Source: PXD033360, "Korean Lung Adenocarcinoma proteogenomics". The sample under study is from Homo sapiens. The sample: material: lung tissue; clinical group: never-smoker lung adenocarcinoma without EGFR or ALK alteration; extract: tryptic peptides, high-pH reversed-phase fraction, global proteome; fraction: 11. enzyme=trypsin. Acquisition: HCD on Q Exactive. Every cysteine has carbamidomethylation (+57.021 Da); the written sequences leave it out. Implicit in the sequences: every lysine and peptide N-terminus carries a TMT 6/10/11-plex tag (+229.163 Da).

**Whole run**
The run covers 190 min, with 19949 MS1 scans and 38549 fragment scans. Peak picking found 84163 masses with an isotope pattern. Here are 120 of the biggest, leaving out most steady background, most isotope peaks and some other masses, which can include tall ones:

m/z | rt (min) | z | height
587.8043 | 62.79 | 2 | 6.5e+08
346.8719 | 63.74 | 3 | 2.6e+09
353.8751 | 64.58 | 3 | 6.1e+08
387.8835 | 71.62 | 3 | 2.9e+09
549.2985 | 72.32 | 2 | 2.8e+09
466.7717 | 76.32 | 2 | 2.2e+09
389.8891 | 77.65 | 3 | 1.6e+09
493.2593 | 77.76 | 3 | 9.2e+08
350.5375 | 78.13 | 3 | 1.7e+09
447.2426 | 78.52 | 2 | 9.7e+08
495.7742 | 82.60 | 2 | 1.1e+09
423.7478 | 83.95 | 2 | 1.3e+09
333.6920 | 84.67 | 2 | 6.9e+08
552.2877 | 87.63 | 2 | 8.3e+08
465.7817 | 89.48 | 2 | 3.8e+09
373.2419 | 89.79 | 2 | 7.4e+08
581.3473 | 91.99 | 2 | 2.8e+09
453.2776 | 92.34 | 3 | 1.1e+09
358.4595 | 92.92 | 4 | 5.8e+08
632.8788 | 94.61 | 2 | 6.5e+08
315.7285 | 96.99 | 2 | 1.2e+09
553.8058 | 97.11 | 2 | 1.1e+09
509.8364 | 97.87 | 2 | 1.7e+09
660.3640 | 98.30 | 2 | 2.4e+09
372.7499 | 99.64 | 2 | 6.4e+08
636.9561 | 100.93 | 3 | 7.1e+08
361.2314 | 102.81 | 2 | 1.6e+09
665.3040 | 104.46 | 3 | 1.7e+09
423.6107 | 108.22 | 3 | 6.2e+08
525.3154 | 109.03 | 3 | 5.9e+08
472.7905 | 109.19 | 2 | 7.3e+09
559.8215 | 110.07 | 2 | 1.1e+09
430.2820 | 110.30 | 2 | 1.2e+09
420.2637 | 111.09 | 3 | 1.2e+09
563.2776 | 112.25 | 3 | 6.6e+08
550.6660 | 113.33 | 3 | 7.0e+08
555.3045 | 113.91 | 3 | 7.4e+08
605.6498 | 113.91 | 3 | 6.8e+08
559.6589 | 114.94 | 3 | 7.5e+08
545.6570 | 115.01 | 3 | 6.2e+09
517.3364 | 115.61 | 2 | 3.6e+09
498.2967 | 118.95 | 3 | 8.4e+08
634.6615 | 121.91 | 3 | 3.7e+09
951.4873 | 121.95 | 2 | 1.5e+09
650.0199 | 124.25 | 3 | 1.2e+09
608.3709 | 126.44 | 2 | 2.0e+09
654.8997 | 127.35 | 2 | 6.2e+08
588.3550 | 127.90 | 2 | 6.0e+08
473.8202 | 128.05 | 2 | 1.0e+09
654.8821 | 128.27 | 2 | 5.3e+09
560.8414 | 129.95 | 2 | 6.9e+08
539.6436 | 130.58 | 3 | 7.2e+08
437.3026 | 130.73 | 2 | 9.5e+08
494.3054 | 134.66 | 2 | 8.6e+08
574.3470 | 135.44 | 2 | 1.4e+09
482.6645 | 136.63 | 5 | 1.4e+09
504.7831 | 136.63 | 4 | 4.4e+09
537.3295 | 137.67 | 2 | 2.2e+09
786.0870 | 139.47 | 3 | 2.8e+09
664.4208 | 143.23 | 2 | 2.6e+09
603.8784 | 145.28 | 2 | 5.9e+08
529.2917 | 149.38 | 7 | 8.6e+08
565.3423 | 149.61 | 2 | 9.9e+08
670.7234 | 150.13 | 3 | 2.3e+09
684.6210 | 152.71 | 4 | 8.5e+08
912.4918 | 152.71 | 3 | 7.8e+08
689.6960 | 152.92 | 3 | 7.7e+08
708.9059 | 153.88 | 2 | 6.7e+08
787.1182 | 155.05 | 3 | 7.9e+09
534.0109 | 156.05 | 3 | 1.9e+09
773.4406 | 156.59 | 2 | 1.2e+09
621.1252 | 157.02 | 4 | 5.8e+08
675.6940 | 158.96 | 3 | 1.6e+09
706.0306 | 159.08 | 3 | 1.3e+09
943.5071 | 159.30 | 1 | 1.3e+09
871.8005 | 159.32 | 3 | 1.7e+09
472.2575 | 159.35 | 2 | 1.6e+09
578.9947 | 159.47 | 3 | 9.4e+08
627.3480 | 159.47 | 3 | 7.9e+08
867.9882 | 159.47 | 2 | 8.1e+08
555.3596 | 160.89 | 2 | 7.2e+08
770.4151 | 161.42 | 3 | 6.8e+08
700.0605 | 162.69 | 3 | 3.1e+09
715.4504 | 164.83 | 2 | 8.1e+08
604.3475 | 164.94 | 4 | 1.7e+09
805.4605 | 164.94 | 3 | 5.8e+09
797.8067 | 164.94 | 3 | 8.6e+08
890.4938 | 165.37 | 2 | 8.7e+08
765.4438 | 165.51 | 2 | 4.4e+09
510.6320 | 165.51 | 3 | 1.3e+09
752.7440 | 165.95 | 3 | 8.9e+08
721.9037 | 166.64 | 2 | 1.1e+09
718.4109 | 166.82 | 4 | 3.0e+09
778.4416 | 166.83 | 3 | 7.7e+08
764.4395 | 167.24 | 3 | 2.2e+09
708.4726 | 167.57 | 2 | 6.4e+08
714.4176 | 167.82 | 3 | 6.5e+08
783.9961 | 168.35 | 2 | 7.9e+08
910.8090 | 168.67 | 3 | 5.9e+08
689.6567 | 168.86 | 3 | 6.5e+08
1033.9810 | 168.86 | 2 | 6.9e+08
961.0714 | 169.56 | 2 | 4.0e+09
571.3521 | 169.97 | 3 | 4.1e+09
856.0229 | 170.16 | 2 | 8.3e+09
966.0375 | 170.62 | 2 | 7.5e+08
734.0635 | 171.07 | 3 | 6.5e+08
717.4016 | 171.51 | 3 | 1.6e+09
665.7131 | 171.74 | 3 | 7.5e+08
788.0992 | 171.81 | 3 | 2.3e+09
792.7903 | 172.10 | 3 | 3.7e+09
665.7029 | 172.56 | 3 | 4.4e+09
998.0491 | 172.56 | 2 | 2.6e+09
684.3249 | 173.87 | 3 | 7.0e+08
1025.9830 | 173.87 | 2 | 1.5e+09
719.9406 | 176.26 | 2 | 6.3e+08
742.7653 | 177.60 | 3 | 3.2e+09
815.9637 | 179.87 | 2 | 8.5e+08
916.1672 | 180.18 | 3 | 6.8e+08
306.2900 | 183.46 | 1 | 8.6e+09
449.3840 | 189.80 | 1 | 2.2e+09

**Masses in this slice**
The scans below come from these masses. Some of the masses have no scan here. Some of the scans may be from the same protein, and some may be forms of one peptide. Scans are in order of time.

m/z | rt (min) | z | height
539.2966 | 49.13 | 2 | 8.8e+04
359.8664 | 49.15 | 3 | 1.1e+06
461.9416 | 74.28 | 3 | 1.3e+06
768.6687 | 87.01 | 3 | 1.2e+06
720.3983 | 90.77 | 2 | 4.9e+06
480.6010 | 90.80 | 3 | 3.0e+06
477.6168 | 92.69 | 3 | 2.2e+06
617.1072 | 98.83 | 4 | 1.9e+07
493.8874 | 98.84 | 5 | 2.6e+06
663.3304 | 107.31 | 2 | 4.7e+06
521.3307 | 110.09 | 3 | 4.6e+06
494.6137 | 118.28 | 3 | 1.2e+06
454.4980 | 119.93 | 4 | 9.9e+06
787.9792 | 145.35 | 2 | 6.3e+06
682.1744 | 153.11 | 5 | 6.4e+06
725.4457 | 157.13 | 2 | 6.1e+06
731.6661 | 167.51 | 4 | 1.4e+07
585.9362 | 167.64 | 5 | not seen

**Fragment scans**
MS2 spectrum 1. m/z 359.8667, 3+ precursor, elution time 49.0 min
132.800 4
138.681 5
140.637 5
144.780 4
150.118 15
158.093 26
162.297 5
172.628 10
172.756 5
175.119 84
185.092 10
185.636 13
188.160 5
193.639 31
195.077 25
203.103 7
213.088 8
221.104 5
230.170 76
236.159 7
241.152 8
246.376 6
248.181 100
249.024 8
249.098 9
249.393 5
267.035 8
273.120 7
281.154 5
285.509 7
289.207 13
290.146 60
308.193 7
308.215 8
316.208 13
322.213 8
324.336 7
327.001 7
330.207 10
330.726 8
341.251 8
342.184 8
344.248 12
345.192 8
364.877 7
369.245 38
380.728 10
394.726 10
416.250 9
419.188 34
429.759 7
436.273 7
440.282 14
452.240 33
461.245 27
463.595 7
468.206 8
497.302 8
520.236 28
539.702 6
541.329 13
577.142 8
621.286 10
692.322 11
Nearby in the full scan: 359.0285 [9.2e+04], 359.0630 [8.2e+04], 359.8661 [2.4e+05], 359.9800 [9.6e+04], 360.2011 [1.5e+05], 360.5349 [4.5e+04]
Assignments: 175.119 y1 +R | 290.146 y2 +D | 419.188 y3 +E | 520.236 y4 +T | 621.286 y5 +T | 692.322 y6 +A | 193.639 b1^2 +R | 330.207 b4^2 +ATT | 394.726 b5^2 +E | 452.240 b6^2 +D | 158.093 y1-17 | 273.120 y2-17 | 440.282 b2-17 | 541.329 b3-17 | 230.170 cleaved tag
Best match: RATTEDR [99%]
From: Actin-related protein 2/3 complex subunit 1A (ARPC1A, Q92747)

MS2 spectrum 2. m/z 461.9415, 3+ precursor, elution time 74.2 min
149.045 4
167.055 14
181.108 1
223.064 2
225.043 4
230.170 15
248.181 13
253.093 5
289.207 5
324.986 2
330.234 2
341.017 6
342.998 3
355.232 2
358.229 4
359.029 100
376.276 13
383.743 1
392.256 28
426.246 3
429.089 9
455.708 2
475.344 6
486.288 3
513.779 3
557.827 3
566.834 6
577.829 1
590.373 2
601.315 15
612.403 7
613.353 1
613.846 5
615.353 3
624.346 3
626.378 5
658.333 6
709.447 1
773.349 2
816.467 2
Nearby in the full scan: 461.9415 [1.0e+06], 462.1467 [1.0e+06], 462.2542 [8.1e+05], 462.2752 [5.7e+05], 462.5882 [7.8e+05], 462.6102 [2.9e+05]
Assignments: 376.276 y1 +K | 392.256 y5^2 | 358.229 b1 +Q | 486.288 b2 +Q | 601.315 b3 +N(deam) | 658.333 b4 +G | 612.403 y3-17 | 355.232 y4-17^2 | 383.743 y5-17^2 | 330.234 a1 | 230.170 cleaved tag
Best match: QQN(deam)GPPRK [99%]
From: PDZ and LIM domain protein 5 (PDLIM5, Q96HC4)

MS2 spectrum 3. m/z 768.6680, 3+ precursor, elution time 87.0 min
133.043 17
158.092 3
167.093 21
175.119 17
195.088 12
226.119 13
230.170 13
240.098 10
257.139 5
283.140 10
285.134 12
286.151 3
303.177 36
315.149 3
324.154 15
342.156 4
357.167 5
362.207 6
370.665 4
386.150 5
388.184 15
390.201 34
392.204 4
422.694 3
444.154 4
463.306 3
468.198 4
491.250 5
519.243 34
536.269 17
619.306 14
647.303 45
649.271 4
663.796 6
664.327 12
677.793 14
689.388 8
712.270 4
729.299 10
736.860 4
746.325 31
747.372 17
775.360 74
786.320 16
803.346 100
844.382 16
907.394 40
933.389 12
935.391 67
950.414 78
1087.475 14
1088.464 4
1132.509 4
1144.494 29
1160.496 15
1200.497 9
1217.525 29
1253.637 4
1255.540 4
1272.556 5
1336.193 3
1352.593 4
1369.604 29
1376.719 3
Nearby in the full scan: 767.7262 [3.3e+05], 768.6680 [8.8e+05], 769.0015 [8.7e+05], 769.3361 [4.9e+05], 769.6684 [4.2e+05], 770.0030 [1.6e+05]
Assignments: 175.119 y1 +R | 303.177 y2 +Q | 649.271 y5 +GCE | 746.325 y6 +P | 803.346 y7 +G | 950.414 y8 +F | 1087.475 y9 +H | 1144.494 y10 +G | 1272.556 y11 +Q | 1369.604 y12 +P | 390.201 b1 +C | 519.243 b2 +E | 647.303 b3 +Q | 775.360 b4 +Q | 935.391 b5 +C | 1160.496 b7 +PQ | 1217.525 b8 +G | 677.793 b9^2 +H | 158.092 y1-17 | 286.151 y2-17 | 729.299 y6-17 | 786.320 y7-17 | 933.389 y8-17 | 1200.497 b8-17 | 362.207 a1 | 491.250 a2 | 619.306 a3 | 907.394 a5 | 1132.509 a7 | 167.093 internal GH-28 | 195.088 internal GH | 226.119 internal PQ | 257.139 internal HF-28 | 283.140 internal PQG | 285.134 internal HF | 342.156 internal GHF | 386.150 internal QCP | 444.154 internal PGCE | 133.043 C(cam) immonium | 230.170 cleaved tag
Best match: CEQQCPQGHFGPGCEQR [99%]
From: Multiple epidermal growth factor-like domains protein 6 (MEGF6, O75095)

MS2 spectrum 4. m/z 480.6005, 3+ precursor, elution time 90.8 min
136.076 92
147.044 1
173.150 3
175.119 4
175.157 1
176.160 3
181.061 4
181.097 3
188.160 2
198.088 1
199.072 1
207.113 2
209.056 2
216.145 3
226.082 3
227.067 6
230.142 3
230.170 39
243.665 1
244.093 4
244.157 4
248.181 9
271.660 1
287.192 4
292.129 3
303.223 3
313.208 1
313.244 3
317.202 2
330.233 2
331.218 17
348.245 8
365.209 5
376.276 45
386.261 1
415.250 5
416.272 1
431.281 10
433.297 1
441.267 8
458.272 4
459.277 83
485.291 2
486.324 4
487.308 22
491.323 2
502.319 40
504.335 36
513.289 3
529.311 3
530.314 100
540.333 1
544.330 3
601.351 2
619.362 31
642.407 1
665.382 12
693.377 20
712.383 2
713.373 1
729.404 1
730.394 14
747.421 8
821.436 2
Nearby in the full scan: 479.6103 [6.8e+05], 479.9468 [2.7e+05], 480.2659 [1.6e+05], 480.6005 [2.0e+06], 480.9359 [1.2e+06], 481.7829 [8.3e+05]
Assignments: 376.276 y1 +K | 504.335 y2 +Q | 619.362 y3 +D | 747.421 y4 +Q | 331.218 b1 +T | 459.277 b2 +Q | 530.314 b3 +A | 693.377 b4 +Y | 821.436 b5 +Q | 486.324 y2-18 | 487.308 y2-17 | 244.157 y2-17^2 | 601.351 y3-18 | 729.404 y4-18 | 730.394 y4-17 | 365.209 y4-18^2 | 441.267 b2-18 | 513.289 b3-17 | 303.223 a1 | 431.281 a2 | 502.319 a3 | 665.382 a4 | 244.093 internal QD | 292.129 internal YQ | 136.076 Y immonium | 230.170 cleaved tag
Best match: TQAYQDQK [99%]
From: Phosphoglucomutase-1 (PGM1, P36871)

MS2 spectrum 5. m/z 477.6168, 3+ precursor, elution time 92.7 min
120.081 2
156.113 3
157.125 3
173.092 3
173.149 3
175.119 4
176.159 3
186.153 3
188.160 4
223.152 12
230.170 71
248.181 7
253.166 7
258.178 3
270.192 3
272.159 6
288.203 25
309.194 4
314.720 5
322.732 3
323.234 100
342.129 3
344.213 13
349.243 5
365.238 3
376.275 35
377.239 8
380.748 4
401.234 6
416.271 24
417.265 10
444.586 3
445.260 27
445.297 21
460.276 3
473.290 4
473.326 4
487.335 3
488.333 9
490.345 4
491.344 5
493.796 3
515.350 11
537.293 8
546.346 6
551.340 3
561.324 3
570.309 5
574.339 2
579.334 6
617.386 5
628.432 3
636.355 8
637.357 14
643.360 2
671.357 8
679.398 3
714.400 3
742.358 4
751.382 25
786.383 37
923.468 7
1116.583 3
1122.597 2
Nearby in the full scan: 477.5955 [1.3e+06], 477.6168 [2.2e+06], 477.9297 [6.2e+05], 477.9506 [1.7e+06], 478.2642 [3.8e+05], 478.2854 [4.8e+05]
Assignments: 376.275 y1 +K | 323.234 y3^2 +LR | 380.748 y4^2 +D | 493.796 y6^2 +PE | 344.213 b1 +N | 445.260 b2 +T | 671.357 b4 +PE | 786.383 b5 +D | 515.350 y2-17 | 258.178 y2-17^2 | 628.432 y3-17 | 314.720 y3-17^2 | 417.265 a2 | 643.360 a4 | 270.192 internal LR | 342.129 internal PED | 230.170 cleaved tag
Best match: NTPEDLRK [99%]
From: Protein CASP (CUX1, Q13948)

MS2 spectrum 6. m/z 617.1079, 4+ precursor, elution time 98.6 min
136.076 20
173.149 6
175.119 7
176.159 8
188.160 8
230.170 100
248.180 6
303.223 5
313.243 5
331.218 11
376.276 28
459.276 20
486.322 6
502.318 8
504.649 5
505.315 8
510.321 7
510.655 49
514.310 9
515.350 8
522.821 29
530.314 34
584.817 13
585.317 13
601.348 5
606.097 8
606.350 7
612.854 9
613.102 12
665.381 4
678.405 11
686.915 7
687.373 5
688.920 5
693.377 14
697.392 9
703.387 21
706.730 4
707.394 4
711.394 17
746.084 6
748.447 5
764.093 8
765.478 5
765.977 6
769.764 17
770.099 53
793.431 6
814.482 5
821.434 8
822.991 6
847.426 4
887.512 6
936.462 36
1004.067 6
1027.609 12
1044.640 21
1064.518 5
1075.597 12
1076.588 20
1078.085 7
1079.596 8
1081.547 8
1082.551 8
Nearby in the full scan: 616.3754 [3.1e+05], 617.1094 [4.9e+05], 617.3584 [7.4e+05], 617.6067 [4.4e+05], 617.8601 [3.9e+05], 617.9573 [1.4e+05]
Against scan 4, this peptide measures about 1025.62 Da heavier. The peaks in common include that scan's b1, b2, b3, b4, b5 and y1.
Assignments: 376.276 y1 +K | 1044.640 y8 | 522.821 y8^2 | 765.478 y10^2 +QK | 510.655 y10^3 | 822.991 y11^2 +D | 1004.067 y14^2 +AYQ | 331.218 b1 +T | 459.276 b2 +Q | 530.314 b3 +A | 693.377 b4 +Y | 821.434 b5 +Q | 936.462 b6 +D | 1064.518 b7 +Q | 711.394 b8^2 +K | 515.350 y2-17 | 1027.609 y8-17 | 514.310 y8-17^2 | 814.482 y11-17^2 | 303.223 a1 | 502.318 a3 | 665.381 a4 | 612.854 prec-17^4 | 486.322 internal QK | 601.348 internal DQK | 136.076 Y immonium | 230.170 cleaved tag | 613.102 prec-17^4 M+1 | 765.977 y10^2 M+1
Best match: TQAYQDQKPGTSGLRK [99%]
From: Phosphoglucomutase-1 (PGM1, P36871)

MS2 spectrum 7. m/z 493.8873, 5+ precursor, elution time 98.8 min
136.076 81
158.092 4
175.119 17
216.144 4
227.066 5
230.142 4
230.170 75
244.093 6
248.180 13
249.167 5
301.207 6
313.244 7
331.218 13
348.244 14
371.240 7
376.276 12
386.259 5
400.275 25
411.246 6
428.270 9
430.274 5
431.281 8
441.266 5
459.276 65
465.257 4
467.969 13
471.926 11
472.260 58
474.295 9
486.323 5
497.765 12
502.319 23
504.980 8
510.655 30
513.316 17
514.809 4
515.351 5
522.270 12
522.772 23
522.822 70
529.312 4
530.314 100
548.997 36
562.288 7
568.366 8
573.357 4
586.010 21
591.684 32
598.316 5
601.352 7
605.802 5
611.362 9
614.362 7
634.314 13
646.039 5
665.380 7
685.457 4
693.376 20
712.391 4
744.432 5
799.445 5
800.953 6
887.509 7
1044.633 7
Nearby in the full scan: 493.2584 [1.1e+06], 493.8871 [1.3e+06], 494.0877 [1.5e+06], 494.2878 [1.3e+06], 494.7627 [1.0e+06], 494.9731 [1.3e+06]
Same neutral mass as scan 6, at another charge and at about the same time. Recurring here: scan 6's b1, b2, b3, b4, y1, y8, y8^2 and y10^3.
Assignments: 376.276 y1 +K | 474.295 y7^2 | 1044.633 y8 +P | 522.822 y8^2 | 467.969 y9^3 +K | 510.655 y10^3 +Q | 548.997 y11^3 +D | 591.684 y12^3 +Q | 646.039 y13^3 +Y | 331.218 b1 +T | 459.276 b2 +Q | 530.314 b3 +A | 693.376 b4 +Y | 515.351 y2-17 | 685.457 y4-17 | 386.259 y5-18^2 | 441.266 b2-18 | 431.281 a2 | 502.319 a3 | 665.380 a4 | 244.093 internal QD | 486.323 internal QK | 601.352 internal DQK | 136.076 Y immonium | 230.170 cleaved tag
Best match: TQAYQDQKPGTSGLRK [99%]
From: Phosphoglucomutase-1 (PGM1, P36871)

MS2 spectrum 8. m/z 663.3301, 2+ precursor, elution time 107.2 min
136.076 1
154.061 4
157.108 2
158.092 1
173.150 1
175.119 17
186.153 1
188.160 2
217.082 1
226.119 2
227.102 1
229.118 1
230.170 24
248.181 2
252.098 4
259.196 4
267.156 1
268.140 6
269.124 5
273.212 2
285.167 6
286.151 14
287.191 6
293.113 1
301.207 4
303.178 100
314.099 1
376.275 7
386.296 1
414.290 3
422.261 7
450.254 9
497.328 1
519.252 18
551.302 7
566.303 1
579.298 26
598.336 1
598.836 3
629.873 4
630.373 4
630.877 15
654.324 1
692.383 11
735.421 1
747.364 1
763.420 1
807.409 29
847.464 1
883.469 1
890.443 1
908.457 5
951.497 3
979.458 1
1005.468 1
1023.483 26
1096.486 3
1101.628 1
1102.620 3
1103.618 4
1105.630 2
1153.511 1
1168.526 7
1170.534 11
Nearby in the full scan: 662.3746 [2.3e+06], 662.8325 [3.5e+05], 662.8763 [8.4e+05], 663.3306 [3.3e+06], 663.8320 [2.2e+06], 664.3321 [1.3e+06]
Assignments: 175.119 y1 +R | 303.178 y2 +Q | 519.252 y4 +TD | 747.364 y6 +LD | 287.191 b1 +G | 450.254 b2 +Y | 579.298 b3 +E | 692.383 b4 +L | 807.409 b5 +D | 908.457 b6 +T | 1023.483 b7 +D | 157.108 y1-18 | 158.092 y1-17 | 285.167 y2-18 | 286.151 y2-17 | 890.443 b6-18 | 1005.468 b7-18 | 259.196 a1 | 422.261 a2 | 551.302 a3 | 654.324 prec-18^2 | 217.082 internal DT | 229.118 internal LD | 293.113 internal YE | 136.076 Y immonium | 230.170 cleaved tag
Best match: GYELDTDQR [99%]
From: Multiple epidermal growth factor-like domains protein 6 (MEGF6, O75095)

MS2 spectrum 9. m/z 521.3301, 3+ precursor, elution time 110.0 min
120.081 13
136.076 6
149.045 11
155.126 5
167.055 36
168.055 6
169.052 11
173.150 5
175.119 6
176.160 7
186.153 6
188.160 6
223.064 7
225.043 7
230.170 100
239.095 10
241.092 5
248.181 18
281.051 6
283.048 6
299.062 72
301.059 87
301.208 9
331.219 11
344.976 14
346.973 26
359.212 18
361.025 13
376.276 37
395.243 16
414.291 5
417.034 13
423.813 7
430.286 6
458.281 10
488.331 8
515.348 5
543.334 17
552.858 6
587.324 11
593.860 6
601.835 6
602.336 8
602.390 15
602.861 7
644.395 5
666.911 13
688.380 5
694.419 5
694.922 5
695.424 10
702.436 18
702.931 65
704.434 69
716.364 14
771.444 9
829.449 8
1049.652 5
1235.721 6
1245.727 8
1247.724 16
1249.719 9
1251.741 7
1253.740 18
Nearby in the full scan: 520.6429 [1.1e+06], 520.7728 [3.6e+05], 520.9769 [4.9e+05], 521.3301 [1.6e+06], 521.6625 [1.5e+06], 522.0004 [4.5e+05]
Assignments: 376.276 y1 +K | 423.813 y3^2 +KI | 488.331 y4^2 +E | 552.858 y5^2 +E | 602.390 y6^2 +V | 359.212 b1 +E | 458.281 b2 +V | 587.324 b3 +E | 716.364 b4 +E | 593.860 b6^2 +KI | 331.219 a1 | 430.286 a2 | 230.170 cleaved tag
Best match: EVEEKIK [35%]; EVEELKK [30%]; ELDELKK [5%]; another sequence or form [30%]
More than one sequence is compatible with the scan.

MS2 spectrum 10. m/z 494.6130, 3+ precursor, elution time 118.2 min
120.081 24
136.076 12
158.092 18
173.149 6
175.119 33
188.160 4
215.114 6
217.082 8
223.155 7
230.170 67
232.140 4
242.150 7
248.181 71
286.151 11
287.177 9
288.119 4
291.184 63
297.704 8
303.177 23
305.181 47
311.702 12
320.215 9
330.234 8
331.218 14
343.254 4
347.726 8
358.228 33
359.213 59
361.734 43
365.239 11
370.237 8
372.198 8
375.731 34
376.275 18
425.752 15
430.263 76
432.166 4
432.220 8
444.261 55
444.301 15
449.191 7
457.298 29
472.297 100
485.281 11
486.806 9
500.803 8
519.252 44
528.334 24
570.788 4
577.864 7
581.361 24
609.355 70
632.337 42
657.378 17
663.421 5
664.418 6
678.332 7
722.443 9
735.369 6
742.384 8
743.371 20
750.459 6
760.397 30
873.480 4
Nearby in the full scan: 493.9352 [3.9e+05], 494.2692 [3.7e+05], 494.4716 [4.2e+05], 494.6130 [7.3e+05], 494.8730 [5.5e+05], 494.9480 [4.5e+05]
Assignments: 175.119 y1 +R | 232.140 y2 +G | 303.177 y3 +A | 432.220 y4 +E | 519.252 y5 +S | 632.337 y6 +I | 760.397 y7 +Q | 873.480 y8 +L | 359.213 b1 +E | 472.297 b2 +L | 609.355 b3 +H | 305.181 b3^2 | 722.443 b4 +L | 425.752 b5^2 +Q | 158.092 y1-17 | 215.114 y2-17 | 286.151 y3-17 | 742.384 y7-18 | 743.371 y7-17 | 331.218 a1 | 444.301 a2 | 581.361 a3 | 217.082 internal SE | 242.150 internal LQ | 288.119 internal SEA | 230.170 cleaved tag
Best match: ELHLQISEAGR [99%]
From: C2 domain-containing protein 2 (C2CD2, Q9Y426)

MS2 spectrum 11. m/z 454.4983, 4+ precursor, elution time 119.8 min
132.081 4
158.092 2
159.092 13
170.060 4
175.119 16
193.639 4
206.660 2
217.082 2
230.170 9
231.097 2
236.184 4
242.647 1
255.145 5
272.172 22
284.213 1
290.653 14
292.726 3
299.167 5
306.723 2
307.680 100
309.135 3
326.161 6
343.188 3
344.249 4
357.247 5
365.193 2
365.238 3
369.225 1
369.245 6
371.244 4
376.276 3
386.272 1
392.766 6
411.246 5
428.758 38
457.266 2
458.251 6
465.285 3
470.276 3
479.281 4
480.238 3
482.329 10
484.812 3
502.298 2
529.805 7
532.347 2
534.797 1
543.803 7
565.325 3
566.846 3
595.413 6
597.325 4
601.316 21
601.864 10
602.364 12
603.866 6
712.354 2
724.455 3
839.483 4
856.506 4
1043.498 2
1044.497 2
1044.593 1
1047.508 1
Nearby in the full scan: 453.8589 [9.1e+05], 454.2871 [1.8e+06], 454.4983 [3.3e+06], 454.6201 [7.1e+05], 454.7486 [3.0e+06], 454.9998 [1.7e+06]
Assignments: 175.119 y1 +R | 272.172 y2 +P | 307.680 y4^2 +WR | 365.193 y5^2 +D | 480.238 y7^2 +TE | 386.272 b1 +R | 193.639 b1^2 | 306.723 b3^2 +LI | 371.244 b4^2 +E | 856.506 b5 +D | 428.758 b5^2 | 479.281 b6^2 +T | 543.803 b7^2 +E | 601.316 b8^2 +D | 158.092 y1-17 | 255.145 y2-17 | 411.246 y3-17 | 597.325 y4-17 | 299.167 y4-17^2 | 712.354 y5-17 | 482.329 b2-17 | 595.413 b3-17 | 724.455 b4-17 | 839.483 b5-17 | 470.276 b6-18^2 | 534.797 b7-18^2 | 217.082 internal DT | 231.097 internal TE | 343.188 internal WR | 159.092 W immonium | 230.170 cleaved tag
Best match: RLIEDTEDWRPR [99%]
From: PDZ and LIM domain protein 5 (PDLIM5, Q96HC4)

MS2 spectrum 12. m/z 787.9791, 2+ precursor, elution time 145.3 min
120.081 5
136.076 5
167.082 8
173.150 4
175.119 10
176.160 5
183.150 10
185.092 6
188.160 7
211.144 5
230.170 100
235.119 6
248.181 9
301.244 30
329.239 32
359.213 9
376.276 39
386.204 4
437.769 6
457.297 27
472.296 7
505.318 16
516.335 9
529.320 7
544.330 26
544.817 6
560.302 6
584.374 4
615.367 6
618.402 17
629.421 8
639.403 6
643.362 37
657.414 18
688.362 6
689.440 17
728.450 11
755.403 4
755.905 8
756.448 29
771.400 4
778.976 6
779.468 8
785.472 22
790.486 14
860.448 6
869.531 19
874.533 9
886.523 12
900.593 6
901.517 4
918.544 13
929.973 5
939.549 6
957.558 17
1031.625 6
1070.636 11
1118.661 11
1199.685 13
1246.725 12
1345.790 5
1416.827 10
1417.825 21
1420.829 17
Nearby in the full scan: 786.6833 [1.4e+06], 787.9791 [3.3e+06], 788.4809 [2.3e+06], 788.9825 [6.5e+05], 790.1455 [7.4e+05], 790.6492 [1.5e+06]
Assignments: 376.276 y1 +K | 505.318 y2 +E | 618.402 y3 +L | 689.440 y4 +A | 790.486 y5 +T | 918.544 y6 +Q | 1031.625 y7 +L | 1118.661 y8 +S | 1246.725 y9 +Q | 329.239 b1 +V | 457.297 b2 +Q | 544.330 b3 +S | 657.414 b4 +L | 785.472 b5 +Q | 886.523 b6 +T | 957.558 b7 +A | 1070.636 b8 +L | 1199.685 b9 +E | 901.517 y6-17 | 639.403 b4-18 | 939.549 b7-18 | 301.244 a1 | 516.335 a3 | 629.421 a4 | 778.976 prec-18^2 | 779.468 prec-17^2 | 230.170 cleaved tag
Best match: VQSLQTALEK [99%]
From: Protein CASP (CUX1, Q13948)

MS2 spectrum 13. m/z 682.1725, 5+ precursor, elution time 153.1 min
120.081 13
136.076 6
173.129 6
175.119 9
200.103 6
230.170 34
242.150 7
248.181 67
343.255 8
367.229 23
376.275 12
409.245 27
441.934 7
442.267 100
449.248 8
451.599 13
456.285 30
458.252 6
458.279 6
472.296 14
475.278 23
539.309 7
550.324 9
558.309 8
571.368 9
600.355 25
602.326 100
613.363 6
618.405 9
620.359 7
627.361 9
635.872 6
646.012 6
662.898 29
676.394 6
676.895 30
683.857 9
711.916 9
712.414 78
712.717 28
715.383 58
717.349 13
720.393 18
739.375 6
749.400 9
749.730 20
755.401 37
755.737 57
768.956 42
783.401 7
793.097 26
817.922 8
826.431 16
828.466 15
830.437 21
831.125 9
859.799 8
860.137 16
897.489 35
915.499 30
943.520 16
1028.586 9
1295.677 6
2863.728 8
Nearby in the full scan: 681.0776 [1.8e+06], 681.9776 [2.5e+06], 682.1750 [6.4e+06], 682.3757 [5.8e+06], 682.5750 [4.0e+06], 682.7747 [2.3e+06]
Assignments: 376.275 y1 +K | 618.405 y3 +LE | 456.285 y5^2 +HR | 620.359 y9^2 | 720.393 y11^2 +AE | 826.431 y13^2 +PD | 755.737 y18^3 | 831.125 y20^3 +II | 860.137 y21^3 +S | 343.255 b1 +L | 472.296 b2 +E | 600.355 b3 +Q | 715.383 b4 +D | 828.466 b5 +L | 915.499 b6 +S | 1028.586 b7 +I | 817.922 y13-17^2 | 897.489 b6-18 | 200.103 internal GAA | 442.267 internal SIIQ | 230.170 cleaved tag
Best match: LEQDLSIIQSIQ(deam)RPDAEGAAEHRLEK with an M+1 precursor [40%]; LEQDLSIIQ(deam)SIQRPDAEGAAEHRLEK with an M+1 precursor [40%]; LEQDLSIIQSIQRPDAEGAAEHRLEK with an M+2 precursor [10%]
A deamidated peptide is hard to tell from a heavier isotope of the unmodified one.
From: Protein CASP (CUX1, Q13948)

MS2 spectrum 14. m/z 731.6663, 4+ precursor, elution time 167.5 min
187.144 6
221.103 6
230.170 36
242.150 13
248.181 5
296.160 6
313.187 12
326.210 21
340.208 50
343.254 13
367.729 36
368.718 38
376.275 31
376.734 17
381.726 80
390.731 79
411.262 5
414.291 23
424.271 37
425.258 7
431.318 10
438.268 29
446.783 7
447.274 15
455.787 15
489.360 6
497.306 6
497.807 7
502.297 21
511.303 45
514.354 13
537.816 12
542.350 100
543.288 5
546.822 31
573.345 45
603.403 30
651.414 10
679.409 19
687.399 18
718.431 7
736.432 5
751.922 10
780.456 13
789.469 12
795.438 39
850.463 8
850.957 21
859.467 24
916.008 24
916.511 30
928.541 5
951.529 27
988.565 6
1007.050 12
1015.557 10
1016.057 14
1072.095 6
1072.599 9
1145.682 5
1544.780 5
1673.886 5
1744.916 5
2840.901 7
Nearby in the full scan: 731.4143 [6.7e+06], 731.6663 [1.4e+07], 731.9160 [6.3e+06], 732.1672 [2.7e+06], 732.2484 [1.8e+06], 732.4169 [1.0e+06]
Assignments: 376.275 y1 +K | 489.360 y2 +I | 603.403 y3 +N | 718.431 y4 +D | 789.469 y5 +A | 1145.682 y8 +SLR | 573.345 y8^2 | 687.399 y10^2 +LD | 751.922 y11^2 +E | 795.438 y12^2 +S | 859.467 y13^2 +Q | 916.008 y14^2 +L | 951.529 y15^2 +A | 1015.557 y16^2 +Q | 1072.095 y17^2 +L | 343.254 b1 +L | 414.291 b2 +A | 542.350 b3 +Q | 679.409 b4 +H | 340.208 b4^2 | 780.456 b5 +T | 390.731 b5^2 | 447.274 b6^2 +L | 511.303 b7^2 +Q | 546.822 b8^2 +A | 928.541 y6-17 | 850.463 y13-18^2 | 850.957 y13-17^2 | 1007.050 y16-17^2 | 381.726 b5-18^2 | 438.268 b6-18^2 | 502.297 b7-18^2 | 537.816 b8-18^2 | 514.354 a3 | 651.414 a4 | 242.150 internal LQ | 313.187 internal LQA | 230.170 cleaved tag | 916.511 y14^2 M+1 | 1016.057 y16^2 M+1 | 1072.599 y17^2 M+1
Best match: LAQHTLQALQSELDSLRADNIK with an M+1 precursor [99%]
From: Protein CASP (CUX1, Q13948)

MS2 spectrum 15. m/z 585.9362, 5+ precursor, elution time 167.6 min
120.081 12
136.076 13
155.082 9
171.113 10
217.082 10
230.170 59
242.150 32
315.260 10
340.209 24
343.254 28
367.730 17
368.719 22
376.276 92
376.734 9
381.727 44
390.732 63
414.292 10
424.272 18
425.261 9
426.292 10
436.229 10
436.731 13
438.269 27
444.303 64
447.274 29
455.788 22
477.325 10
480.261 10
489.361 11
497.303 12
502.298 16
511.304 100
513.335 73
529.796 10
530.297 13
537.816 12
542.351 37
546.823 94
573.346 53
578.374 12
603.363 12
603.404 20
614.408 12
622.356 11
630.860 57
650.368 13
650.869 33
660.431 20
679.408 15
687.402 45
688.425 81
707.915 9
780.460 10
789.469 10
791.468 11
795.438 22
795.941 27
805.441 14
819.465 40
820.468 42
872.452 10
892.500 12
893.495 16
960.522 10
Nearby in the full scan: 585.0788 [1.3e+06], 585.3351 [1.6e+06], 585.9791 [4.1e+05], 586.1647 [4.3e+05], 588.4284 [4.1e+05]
Assignments: 376.276 y1 +K | 489.361 y2 +I | 603.404 y3 +N | 789.469 y5 +AD | 573.346 y8^2 +SLR | 630.860 y9^2 +D | 687.402 y10^2 +L | 795.438 y12^2 +SE | 343.254 b1 +L | 414.292 b2 +A | 542.351 b3 +Q | 679.408 b4 +H | 340.209 b4^2 | 780.460 b5 +T | 390.732 b5^2 | 447.274 b6^2 +L | 511.304 b7^2 +Q | 546.823 b8^2 +A | 603.363 b9^2 +L | 381.727 b5-18^2 | 438.269 b6-18^2 | 502.298 b7-18^2 | 537.816 b8-18^2 | 315.260 a1 | 217.082 internal SE | 242.150 internal LQ | 480.261 internal QHTL | 230.170 cleaved tag | 795.941 y12^2 M+1
Best match: LAQHTLQALQSELDSLRADNIK with an M+3 precursor [99%]
From: Protein CASP (CUX1, Q13948)

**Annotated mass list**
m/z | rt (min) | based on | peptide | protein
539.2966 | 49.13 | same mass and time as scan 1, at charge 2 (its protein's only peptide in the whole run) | RATTEDR | ARPC1A (rests on one peptide)
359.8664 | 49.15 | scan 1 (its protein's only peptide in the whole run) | RATTEDR | ARPC1A (rests on one peptide)
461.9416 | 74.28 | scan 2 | QQN(deam)GPPRK | PDLIM5
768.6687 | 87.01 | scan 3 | CEQQCPQGHFGPGCEQR | MEGF6
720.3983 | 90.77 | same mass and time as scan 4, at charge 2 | TQAYQDQK | PGM1
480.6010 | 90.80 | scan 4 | TQAYQDQK | PGM1
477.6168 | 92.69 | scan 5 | NTPEDLRK | CUX1
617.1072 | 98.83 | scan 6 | TQAYQDQKPGTSGLRK | PGM1
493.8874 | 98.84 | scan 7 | TQAYQDQKPGTSGLRK | PGM1
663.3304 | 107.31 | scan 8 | GYELDTDQR | MEGF6
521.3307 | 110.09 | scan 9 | EVEEKIK (only a guess) | -
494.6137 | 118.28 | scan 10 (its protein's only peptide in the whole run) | ELHLQISEAGR | C2CD2 (rests on one peptide)
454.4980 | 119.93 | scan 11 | RLIEDTEDWRPR | PDLIM5
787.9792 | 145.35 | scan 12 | VQSLQTALEK | CUX1
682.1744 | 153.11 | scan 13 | LEQDLSIIQSIQ(deam)RPDAEGAAEHRLEK with an M+1 precursor (uncertain) | CUX1
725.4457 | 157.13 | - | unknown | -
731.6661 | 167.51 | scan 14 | LAQHTLQALQSELDSLRADNIK with an M+1 precursor | CUX1
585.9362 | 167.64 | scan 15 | LAQHTLQALQSELDSLRADNIK with an M+3 precursor | CUX1

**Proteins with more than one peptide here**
- Scans 2 and 11: 2 peptides of PDZ and LIM domain protein 5 (PDLIM5, Q96HC4). These scans cover residues 234-241 and 263-274 of its 596 residues.
- Scans 3 and 8: 2 peptides of Multiple epidermal growth factor-like domains protein 6 (MEGF6, O75095). These scans cover residues 360-368 and 900-916 of its 1541 residues.
- Scans 4, 6 and 7: 2 peptides of Phosphoglucomutase-1 (PGM1, P36871). These scans cover residues 9-24 of its 562 residues.
- Scans 5, 12, 13, 14 and 15: 4 peptides of Protein CASP (CUX1, Q13948). These scans cover residues 55-62, 208-217, 445-470 and 525-546 of its 678 residues.